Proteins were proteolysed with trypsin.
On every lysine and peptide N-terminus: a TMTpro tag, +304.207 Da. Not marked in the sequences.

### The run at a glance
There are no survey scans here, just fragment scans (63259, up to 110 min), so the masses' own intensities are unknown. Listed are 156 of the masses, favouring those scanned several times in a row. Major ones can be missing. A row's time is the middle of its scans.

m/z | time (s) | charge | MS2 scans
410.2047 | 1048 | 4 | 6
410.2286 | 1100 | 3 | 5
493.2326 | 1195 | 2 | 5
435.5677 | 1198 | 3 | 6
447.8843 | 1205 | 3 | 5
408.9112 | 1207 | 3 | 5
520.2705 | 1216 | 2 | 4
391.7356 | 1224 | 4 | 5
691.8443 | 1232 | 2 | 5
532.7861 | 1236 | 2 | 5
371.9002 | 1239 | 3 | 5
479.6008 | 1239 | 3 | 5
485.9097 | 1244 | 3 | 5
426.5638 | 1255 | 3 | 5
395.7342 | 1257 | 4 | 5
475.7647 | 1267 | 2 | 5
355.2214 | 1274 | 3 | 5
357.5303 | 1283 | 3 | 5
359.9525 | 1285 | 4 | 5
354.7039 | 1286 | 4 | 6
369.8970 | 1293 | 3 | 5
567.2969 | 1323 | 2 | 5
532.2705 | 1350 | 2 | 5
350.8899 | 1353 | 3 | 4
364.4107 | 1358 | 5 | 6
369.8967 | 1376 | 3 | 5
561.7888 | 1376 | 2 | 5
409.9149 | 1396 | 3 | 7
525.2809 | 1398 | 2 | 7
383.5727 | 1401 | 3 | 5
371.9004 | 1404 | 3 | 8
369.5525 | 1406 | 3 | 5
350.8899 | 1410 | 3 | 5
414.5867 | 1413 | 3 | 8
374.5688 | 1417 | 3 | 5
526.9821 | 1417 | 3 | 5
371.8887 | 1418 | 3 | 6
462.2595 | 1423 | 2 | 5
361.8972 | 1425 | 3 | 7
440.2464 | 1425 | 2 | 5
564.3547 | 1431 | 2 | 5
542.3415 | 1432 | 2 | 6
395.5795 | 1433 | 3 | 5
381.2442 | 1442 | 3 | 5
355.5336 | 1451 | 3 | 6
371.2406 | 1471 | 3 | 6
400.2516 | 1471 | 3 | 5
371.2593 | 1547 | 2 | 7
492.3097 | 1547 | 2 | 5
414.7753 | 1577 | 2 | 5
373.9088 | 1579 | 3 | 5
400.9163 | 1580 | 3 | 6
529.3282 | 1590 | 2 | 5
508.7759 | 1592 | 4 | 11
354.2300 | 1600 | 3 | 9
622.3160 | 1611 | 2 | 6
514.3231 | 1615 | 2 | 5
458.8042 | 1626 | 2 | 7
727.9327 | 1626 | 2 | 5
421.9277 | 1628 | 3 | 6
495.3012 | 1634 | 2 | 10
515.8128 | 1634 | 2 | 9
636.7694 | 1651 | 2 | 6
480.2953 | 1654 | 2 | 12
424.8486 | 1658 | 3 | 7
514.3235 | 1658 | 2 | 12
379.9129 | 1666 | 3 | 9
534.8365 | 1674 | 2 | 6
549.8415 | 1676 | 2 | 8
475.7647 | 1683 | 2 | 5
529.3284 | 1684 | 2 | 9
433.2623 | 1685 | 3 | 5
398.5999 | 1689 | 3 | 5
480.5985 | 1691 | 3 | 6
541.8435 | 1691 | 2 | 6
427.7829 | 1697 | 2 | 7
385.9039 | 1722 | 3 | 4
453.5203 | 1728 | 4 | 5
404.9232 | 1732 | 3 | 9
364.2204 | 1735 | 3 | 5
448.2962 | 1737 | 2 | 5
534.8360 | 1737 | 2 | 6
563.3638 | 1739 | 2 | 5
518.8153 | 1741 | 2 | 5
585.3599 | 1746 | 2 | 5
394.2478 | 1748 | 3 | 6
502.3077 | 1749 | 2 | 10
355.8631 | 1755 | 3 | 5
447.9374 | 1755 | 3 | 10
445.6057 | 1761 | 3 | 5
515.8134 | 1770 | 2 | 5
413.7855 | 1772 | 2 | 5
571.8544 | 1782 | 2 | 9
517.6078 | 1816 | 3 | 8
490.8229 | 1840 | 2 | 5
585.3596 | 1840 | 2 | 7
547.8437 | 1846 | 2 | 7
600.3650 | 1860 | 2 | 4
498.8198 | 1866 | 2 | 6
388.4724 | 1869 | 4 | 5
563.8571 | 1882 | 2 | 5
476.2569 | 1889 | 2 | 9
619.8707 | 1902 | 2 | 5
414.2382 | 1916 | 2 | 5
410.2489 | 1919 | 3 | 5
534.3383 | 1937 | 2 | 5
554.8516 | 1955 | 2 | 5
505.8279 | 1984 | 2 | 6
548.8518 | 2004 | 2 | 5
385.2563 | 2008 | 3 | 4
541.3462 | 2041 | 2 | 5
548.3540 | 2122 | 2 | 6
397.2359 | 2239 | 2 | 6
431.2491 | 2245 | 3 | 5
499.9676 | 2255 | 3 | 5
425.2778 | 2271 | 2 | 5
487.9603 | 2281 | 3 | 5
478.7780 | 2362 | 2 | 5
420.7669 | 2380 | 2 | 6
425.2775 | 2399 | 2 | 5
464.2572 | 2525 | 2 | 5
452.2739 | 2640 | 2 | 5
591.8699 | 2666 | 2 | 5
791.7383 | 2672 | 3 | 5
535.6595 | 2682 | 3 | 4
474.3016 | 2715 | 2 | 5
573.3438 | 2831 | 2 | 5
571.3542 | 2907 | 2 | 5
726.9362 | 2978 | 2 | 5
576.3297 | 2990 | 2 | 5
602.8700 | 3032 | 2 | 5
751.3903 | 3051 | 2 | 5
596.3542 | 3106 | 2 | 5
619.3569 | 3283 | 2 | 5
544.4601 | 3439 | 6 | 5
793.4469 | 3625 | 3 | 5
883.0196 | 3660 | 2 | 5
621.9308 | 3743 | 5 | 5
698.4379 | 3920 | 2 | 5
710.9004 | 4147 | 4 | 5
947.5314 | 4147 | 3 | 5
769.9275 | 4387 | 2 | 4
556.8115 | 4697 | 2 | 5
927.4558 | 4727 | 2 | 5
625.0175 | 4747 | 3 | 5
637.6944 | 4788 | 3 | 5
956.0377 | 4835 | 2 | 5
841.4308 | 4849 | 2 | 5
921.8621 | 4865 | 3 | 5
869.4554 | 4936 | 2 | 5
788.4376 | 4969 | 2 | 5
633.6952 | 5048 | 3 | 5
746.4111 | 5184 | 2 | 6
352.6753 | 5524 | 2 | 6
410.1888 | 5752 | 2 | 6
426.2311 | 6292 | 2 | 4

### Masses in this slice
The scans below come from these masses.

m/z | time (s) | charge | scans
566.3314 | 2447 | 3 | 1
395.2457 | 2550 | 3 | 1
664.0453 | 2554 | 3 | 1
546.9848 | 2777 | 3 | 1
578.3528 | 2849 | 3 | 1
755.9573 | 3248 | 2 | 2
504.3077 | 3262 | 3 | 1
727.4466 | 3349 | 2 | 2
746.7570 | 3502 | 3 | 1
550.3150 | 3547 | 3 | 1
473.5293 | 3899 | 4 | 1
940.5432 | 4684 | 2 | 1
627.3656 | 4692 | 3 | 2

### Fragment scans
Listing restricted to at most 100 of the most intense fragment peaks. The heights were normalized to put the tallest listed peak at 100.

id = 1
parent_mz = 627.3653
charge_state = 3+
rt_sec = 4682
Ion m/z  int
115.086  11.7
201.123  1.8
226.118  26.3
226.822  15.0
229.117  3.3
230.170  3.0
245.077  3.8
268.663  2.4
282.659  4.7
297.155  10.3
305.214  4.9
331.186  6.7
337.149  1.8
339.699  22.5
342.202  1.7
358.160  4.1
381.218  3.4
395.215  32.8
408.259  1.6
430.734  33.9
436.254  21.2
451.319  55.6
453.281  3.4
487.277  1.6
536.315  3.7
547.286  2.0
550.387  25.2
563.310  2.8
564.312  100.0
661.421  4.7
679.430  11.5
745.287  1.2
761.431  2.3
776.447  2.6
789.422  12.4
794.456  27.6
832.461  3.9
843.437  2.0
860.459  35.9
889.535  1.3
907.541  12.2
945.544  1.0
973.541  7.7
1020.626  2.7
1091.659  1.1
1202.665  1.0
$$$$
Assignments: 451.319 y1+ +K | 550.387 y2+ +V | 679.430 y3+ +E | 794.456 y4+ +D | 907.541 y5+ +I | 1020.626 y6+ +I | 1091.659 y7+ +A | 436.254 b1+ +M | 564.312 b2+ +Q | 789.422 b4+ +PQ | 860.459 b5+ +A | 973.541 b6+ +I | 661.421 y3-H2O+ | 776.447 y4-H2O+ | 889.535 y5-H2O+ | 547.286 b2-NH3+ | 843.437 b5-NH3+ | 408.259 a1+ | 536.315 a2+ | 761.431 a4+ | 832.461 a5+ | 945.544 a6+ | 201.123 int. ID-CO | 226.118 int. QP | 229.117 int. ID | 245.077 int. DE | 297.155 int. PQA | 342.202 int. IID | 358.160 int. IDE | 305.214 cleaved tag
Top candidate: MQPQAIIDEVK
How sure: near certain, 99%
Runners-up: n/a

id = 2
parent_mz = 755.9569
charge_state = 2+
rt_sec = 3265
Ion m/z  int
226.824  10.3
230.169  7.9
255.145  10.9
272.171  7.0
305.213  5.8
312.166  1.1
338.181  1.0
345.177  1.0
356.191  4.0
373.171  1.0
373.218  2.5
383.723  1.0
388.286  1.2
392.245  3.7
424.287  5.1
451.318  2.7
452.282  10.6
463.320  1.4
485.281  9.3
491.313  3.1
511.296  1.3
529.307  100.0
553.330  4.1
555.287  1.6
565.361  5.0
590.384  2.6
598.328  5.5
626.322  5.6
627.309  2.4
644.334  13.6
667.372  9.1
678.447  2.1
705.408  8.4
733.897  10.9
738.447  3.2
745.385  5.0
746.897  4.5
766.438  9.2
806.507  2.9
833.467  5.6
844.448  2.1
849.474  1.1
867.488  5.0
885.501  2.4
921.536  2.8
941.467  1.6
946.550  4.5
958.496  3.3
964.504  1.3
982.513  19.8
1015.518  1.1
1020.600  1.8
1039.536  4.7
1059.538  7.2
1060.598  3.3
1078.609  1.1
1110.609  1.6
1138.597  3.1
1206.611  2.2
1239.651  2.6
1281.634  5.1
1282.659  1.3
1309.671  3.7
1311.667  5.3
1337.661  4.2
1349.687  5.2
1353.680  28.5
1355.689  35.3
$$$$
Assignments: 451.318 y1+ +K | 565.361 y2+ +N | 678.447 y3+ +I | 806.507 y4+ +Q | 921.536 y5+ +D | 1020.600 y6+ +V | 392.245 b1+ +S | 491.313 b2+ +V | 590.384 b3+ +V | 705.408 b4+ +D | 833.467 b5+ +Q | 946.550 b6+ +I | 1060.598 b7+ +N | 463.320 a2+ | 305.213 cleaved tag
Top candidate: SVVDQINK
How sure: very likely, 90%
Runners-up: n/a

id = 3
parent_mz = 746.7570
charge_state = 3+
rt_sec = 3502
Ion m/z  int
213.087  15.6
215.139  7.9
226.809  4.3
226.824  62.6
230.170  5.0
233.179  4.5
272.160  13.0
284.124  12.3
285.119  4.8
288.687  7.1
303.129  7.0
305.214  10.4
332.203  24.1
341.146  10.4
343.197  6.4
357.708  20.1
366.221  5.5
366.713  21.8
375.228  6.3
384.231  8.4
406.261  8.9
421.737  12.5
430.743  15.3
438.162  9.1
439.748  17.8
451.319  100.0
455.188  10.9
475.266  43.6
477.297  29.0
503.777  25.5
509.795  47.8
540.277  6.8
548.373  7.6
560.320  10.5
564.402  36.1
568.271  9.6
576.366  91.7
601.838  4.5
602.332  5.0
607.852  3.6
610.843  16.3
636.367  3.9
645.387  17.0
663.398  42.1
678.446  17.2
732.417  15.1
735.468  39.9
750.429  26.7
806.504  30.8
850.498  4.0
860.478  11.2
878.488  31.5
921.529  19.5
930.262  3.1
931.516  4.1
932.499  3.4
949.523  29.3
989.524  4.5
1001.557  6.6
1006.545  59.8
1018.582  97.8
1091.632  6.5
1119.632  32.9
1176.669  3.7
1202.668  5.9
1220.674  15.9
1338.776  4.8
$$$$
Assignments: 451.319 y1+ +K | 564.402 y2+ +I | 678.446 y3+ +N | 735.468 y4+ +G | 806.504 y5+ +A | 921.529 y6+ +D | 1018.582 y7+ +P | 509.795 y7++ | 560.320 y8++ +T | 406.261 b1+ +T | 477.297 b2+ +A | 576.366 b3+ +V | 663.398 b4+ +S | 750.429 b5+ +S | 878.488 b6+ +Q | 949.523 b7+ +A | 1006.545 b8+ +G | 1119.632 b9+ +L | 1220.674 b10+ +T | 1001.557 y7-NH3+ | 607.852 y9-H2O++ | 636.367 y10-H2O++ | 645.387 b4-H2O+ | 732.417 b5-H2O+ | 860.478 b6-H2O+ | 931.516 b7-H2O+ | 932.499 b7-NH3+ | 989.524 b8-NH3+ | 1202.668 b10-H2O+ | 548.373 a3+ | 850.498 a6+ | 1091.632 a9+ | 213.087 int. PD | 215.139 int. LT | 272.160 int. GLT | 284.124 int. PDA | 285.119 int. SSQ-H2O | 303.129 int. SSQ | 341.146 int. PDAG | 343.197 int. AGLT | 455.188 int. PDAGN | 568.271 int. PDAGNI | 305.214 cleaved tag
Top candidate: TAVSSQAGLTPDAGNIK
How sure: near certain, 99%
Runners-up: n/a

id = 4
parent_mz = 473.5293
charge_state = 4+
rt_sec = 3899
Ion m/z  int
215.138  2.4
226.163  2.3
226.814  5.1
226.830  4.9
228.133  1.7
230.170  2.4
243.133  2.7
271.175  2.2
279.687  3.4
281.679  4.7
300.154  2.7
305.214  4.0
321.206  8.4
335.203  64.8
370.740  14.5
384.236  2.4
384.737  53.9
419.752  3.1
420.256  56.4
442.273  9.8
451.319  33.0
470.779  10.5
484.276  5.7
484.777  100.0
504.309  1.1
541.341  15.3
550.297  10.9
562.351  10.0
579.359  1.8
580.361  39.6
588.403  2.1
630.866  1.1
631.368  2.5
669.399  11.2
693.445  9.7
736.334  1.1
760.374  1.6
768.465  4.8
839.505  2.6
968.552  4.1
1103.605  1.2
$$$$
Assignments: 451.319 y1+ +K | 226.163 y1++ | 580.361 y2+ +E | 693.445 y3+ +I | 442.273 b1+ +H | 541.341 b2+ +V | 271.175 b2++ | 669.399 b3+ +Q | 335.203 b3++ | 768.465 b4+ +V | 384.737 b4++ | 839.505 b5+ +A | 420.256 b5++ | 968.552 b6+ +E | 484.777 b6++ | 550.297 b7++ +M | 562.351 y2-H2O+ | 281.679 y2-H2O++ | 215.138 int. IE-CO | 228.133 int. VQ | 243.133 int. IE | 300.154 int. VAE | 305.214 cleaved tag
Top candidate: HVQVAEMVIEK
How sure: near certain, 99%
Runners-up: n/a

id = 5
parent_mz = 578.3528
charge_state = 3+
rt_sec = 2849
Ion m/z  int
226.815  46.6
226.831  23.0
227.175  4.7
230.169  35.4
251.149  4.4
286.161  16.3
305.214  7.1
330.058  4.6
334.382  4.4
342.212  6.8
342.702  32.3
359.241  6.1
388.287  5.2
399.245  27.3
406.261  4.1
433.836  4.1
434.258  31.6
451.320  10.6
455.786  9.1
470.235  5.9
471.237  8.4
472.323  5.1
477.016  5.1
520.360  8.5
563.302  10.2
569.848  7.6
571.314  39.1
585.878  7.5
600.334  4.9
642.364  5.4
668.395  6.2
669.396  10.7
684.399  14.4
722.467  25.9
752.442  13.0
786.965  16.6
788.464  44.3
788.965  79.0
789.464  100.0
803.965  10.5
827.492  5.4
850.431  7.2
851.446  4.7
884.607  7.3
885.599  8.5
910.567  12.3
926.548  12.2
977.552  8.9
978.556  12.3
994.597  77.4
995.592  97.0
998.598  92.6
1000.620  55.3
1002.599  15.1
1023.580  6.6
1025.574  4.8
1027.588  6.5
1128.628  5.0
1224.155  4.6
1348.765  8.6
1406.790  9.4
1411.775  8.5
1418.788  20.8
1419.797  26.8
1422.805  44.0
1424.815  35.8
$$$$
Assignments: 451.320 y1+ +K | 520.360 y4++ +GVK | 585.878 y5++ +M | 434.258 b1+ +E | 563.302 b2+ +E | 850.431 b5+ +MGV | 406.261 a1+ | 305.214 cleaved tag
Top candidate: EEMGVKK
How sure: very likely, 90%
Runners-up: n/a
Looks chimeric with: EHILLAR, charge 2, m/z 578.36; its peaks: 359.241 y3+ | 472.323 y4+ | 571.314 b2+ | 684.399 b3+ | 722.467 y6+ | 910.567 b5+

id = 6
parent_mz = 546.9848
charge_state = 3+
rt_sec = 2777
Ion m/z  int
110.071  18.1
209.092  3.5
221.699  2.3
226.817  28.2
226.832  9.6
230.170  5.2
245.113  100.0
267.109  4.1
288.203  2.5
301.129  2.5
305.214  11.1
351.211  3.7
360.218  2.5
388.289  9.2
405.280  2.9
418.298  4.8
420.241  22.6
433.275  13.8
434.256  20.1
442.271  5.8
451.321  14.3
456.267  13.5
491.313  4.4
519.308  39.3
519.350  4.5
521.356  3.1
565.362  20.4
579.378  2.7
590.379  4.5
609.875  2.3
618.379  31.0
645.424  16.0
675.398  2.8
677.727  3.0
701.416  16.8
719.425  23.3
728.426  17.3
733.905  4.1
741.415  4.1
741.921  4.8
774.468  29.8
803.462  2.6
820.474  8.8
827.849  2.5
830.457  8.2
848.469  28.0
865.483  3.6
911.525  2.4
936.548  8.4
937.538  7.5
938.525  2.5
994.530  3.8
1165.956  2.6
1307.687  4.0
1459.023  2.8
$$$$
Assignments: 451.321 y1+ +K | 565.362 y2+ +N | 728.426 y3+ +Y | 865.483 y4+ +H | 994.530 y5+ +E | 433.275 b1+ +Q | 645.424 b3+ +LV | 774.468 b4+ +E | 911.525 b5+ +H | 456.267 b5++ | 405.280 a1+ | 110.071 H immonium | 305.214 cleaved tag
Top candidate: QLVEHYNK
How sure: near certain, 99%
Runners-up: n/a

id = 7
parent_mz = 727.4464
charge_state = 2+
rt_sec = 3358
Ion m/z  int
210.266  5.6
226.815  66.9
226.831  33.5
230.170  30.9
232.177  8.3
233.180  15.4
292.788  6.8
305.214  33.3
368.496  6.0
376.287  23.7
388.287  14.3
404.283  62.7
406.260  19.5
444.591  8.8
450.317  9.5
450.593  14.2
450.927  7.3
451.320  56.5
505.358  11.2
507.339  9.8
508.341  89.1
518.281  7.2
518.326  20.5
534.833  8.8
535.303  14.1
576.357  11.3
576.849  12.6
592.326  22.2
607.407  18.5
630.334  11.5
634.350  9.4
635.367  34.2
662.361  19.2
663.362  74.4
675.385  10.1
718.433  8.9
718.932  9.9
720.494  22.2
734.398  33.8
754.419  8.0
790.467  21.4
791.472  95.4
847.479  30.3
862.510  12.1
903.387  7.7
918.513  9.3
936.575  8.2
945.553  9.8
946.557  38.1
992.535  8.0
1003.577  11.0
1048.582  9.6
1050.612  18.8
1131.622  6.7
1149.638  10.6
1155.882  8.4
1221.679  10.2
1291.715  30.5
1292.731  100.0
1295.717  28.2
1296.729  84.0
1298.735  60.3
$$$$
Assignments: 451.320 y1+ +K | 508.341 y2+ +G | 607.407 y3+ +V | 720.494 y4+ +L | 936.575 y6+ +SE | 1050.612 y7+ +N | 404.283 b1+ +V | 518.326 b2+ +N | 734.398 b4+ +SE | 847.479 b5+ +L | 946.557 b6+ +V | 1003.577 b7+ +G | 376.287 a1+ | 718.433 parent-H2O++ | 718.932 parent-NH3++ | 305.214 cleaved tag
Top candidate: VNSELVGK
How sure: near certain, 99%
Runners-up: n/a
Looks chimeric with: TEGAPWGK, charge 2, m/z 727.42; its peaks: 535.303 b2+ | 592.326 b3+ | 663.362 b4+ | 791.472 y4+ | 862.510 y5+ | 1048.582 y7+

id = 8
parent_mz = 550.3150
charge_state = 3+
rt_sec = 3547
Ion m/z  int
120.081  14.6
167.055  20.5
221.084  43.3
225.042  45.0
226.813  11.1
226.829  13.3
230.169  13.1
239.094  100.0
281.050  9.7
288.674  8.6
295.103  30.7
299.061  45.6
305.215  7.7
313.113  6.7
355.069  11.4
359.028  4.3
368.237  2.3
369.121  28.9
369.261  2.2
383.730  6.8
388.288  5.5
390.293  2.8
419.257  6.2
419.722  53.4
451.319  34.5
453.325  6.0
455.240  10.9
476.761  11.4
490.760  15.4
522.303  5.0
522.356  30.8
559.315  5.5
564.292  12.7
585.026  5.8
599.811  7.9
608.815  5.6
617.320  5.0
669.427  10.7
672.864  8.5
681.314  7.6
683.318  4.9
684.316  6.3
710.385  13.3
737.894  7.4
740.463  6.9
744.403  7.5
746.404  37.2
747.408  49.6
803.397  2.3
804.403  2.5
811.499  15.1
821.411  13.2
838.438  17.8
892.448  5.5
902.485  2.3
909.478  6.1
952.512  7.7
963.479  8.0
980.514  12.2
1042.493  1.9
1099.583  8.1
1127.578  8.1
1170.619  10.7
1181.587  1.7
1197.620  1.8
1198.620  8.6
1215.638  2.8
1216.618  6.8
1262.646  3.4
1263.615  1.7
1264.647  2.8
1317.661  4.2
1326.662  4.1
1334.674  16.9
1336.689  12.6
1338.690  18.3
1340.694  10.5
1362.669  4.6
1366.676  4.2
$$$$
Assignments: 451.319 y1+ +K | 522.356 y2+ +A | 669.427 y3+ +F | 740.463 y4+ +A | 811.499 y5+ +A | 288.674 b2++ +RD | 838.438 b4+ +FD | 419.722 b4++ | 909.478 b5+ +A | 455.240 b5++ | 980.514 b6+ +A | 490.760 b6++ | 1127.578 b7+ +F | 564.292 b7++ | 1198.620 b8+ +A | 599.811 b8++ | 1170.619 y8-H2O+ | 559.315 b2-NH3+ | 821.411 b4-NH3+ | 892.448 b5-NH3+ | 963.479 b6-NH3+ | 1181.587 b8-NH3+ | 952.512 a6+ | 1099.583 a7+ | 120.081 F immonium | 305.215 cleaved tag
Top candidate: RDFDAAFAK
How sure: near certain, 99%
Runners-up: n/a

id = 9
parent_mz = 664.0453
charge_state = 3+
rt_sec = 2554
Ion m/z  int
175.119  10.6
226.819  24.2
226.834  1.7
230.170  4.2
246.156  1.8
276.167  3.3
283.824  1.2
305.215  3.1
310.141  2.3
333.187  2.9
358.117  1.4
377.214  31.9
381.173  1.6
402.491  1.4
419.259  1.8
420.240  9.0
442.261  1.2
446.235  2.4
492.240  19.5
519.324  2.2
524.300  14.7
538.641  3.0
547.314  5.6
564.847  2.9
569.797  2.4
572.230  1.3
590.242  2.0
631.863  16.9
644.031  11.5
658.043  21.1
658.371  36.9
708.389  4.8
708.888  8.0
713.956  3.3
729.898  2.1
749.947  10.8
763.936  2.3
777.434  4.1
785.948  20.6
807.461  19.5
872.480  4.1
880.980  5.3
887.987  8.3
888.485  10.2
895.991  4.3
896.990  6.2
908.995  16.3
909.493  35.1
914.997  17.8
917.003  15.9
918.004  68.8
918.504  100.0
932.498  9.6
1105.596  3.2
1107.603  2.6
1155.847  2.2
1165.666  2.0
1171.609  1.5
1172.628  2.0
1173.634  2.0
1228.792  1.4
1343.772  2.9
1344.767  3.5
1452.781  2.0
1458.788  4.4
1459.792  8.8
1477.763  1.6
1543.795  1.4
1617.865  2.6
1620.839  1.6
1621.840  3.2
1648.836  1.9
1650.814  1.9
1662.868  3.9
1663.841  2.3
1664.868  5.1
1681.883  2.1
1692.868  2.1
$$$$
Assignments: 175.119 y1+ +R | 276.167 y2+ +T | 377.214 y3+ +T | 492.240 y4+ +D | 569.797 y9++ | 785.948 y10++ +K | 524.300 y10+++ | 420.240 b1+ +D | 564.847 b4++ +KYI | 749.947 b7++ +VRD | 807.461 b8++ +D | 590.242 y5-NH3+ | 777.434 y10-NH3++ | 658.043 parent-H2O+++ | 658.371 parent-NH3+++ | 305.215 cleaved tag
Top candidate: DKYIVRDDTTR
How sure: near certain, 99%
Runners-up: n/a

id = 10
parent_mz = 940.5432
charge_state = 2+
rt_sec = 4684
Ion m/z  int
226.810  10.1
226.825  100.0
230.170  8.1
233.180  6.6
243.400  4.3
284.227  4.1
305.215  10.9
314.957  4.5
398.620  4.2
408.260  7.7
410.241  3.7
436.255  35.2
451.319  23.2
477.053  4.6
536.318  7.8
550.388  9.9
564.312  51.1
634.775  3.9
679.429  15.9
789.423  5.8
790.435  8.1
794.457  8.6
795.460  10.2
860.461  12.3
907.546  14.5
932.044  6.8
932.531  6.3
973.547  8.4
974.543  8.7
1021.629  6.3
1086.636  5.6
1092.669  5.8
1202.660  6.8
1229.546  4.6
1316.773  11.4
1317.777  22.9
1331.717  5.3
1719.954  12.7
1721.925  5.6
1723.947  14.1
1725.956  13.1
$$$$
Same neutral mass as scan 1, in a different charge state and at about the same time. Recurring here: scan 1's b4+, b5+, b6+, y1+, y2+, y3+, y4+ and y5+.
Assignments: 451.319 y1+ +K | 550.388 y2+ +V | 679.429 y3+ +E | 794.457 y4+ +D | 907.546 y5+ +I | 1316.773 y9+ | 436.255 b1+ +M | 564.312 b2+ +Q | 789.423 b4+ +PQ | 860.461 b5+ +A | 973.547 b6+ +I | 1086.636 b7+ +I | 408.260 a1+ | 536.318 a2+ | 410.241 int. PQAI | 305.215 cleaved tag | 974.543 b6+ 13C
Top candidate: MQPQAIIDEVK
How sure: near certain, 99%
Runners-up: n/a

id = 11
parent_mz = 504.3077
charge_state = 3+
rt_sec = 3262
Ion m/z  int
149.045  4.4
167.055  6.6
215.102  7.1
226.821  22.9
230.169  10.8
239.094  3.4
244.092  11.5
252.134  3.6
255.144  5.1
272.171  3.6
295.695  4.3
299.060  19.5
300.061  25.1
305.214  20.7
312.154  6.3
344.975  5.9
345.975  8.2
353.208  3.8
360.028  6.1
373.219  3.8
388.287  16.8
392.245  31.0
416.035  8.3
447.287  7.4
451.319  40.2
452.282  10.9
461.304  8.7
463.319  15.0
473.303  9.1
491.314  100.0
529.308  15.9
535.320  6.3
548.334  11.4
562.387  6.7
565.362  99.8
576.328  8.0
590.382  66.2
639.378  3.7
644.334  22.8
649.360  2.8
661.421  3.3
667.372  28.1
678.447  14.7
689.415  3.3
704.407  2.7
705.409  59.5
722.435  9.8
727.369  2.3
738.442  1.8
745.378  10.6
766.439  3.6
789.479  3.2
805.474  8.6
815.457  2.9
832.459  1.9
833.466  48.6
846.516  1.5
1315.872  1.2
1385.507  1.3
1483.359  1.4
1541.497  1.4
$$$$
The same neutral mass as scan 2, at another charge and at about the same time. Shared peaks include scan 2's b1+, b2+, b3+, b4+, b5+, y1+, y2+ and y3+.
Assignments: 451.319 y1+ +K | 565.362 y2+ +N | 678.447 y3+ +I | 392.245 b1+ +S | 491.314 b2+ +V | 590.382 b3+ +V | 705.409 b4+ +D | 833.466 b5+ +Q | 548.334 y2-NH3+ | 661.421 y3-NH3+ | 789.479 y4-NH3+ | 473.303 b2-H2O+ | 815.457 b5-H2O+ | 463.319 a2+ | 562.387 a3+ | 805.474 a5+ | 215.102 int. VD | 244.092 int. DQ | 305.214 cleaved tag
Top candidate: SVVDQINK
How sure: near certain, 99%
Runners-up: n/a

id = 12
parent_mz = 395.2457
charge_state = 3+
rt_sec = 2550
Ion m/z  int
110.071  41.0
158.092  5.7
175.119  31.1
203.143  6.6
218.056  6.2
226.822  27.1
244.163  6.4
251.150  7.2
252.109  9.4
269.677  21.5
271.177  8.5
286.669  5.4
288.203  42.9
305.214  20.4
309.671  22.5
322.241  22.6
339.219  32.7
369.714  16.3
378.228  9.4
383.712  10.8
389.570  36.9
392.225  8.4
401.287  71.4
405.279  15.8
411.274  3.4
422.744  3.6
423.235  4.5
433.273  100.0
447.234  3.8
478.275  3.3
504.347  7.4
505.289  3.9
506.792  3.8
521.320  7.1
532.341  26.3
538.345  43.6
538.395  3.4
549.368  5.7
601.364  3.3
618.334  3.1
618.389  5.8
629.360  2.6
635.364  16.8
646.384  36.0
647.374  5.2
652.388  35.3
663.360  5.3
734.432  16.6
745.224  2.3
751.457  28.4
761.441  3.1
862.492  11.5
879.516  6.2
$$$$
Assignments: 175.119 y1+ +R | 288.203 y2+ +L | 401.287 y3+ +L | 538.345 y4+ +H | 269.677 y4++ | 652.388 y5+ +N | 751.457 y6+ +V | 433.273 b1+ +Q | 532.341 b2+ +V | 646.384 b3+ +N | 392.225 b4++ +H | 158.092 y1-NH3+ | 271.177 y2-NH3+ | 521.320 y4-NH3+ | 635.364 y5-NH3+ | 734.432 y6-NH3+ | 629.360 b3-NH3+ | 383.712 b4-NH3++ | 405.279 a1+ | 504.347 a2+ | 618.389 a3+ | 389.570 parent-NH3+++ | 251.150 int. HL | 252.109 int. NH | 478.275 int. NHLL | 110.071 H immonium | 305.214 cleaved tag
Top candidate: QVNHLLR
How sure: near certain, 99%
Runners-up: n/a

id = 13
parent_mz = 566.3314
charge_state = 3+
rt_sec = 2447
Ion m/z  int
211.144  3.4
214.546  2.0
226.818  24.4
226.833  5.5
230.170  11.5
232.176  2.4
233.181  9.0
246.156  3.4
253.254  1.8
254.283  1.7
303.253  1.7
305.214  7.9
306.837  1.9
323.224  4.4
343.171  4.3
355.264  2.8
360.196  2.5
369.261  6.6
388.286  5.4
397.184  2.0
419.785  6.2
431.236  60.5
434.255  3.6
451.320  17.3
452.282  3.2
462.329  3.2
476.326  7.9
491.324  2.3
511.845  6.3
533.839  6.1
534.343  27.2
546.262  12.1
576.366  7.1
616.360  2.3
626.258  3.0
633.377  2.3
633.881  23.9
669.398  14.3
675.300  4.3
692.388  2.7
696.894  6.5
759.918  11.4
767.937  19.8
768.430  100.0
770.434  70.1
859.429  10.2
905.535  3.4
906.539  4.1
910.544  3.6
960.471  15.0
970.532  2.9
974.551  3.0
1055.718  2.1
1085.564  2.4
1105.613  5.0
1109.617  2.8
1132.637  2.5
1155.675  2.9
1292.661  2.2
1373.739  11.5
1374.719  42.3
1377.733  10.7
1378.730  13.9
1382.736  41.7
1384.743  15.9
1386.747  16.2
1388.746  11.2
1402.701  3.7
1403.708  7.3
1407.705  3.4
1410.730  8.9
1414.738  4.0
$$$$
Assignments: 246.156 y2+ +AR | 360.196 y3+ +N | 431.236 y4+ +A | 546.262 y5+ +D | 675.300 y6+ +E | 859.429 y8+ +LA | 960.471 y9+ +T | 369.261 b1++ +K | 419.785 b2++ +T | 476.326 b3++ +L | 511.845 b4++ +A | 576.366 b5++ +E | 633.881 b6++ +D | 669.398 b7++ +A | 343.171 y3-NH3+ | 305.214 cleaved tag
Top candidate: KTLAEDANAR
How sure: near certain, 99%
Runners-up: n/a

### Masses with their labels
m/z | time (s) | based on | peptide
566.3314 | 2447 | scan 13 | KTLAEDANAR
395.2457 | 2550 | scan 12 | QVNHLLR
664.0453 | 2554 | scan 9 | DKYIVRDDTTR
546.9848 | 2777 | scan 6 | QLVEHYNK
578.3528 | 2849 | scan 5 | EEMGVKK
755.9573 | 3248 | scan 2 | SVVDQINK
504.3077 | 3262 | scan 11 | SVVDQINK
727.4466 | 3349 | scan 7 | VNSELVGK
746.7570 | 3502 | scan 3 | TAVSSQAGLTPDAGNIK
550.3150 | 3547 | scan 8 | RDFDAAFAK
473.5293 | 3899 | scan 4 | HVQVAEMVIEK
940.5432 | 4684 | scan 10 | MQPQAIIDEVK
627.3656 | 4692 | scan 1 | MQPQAIIDEVK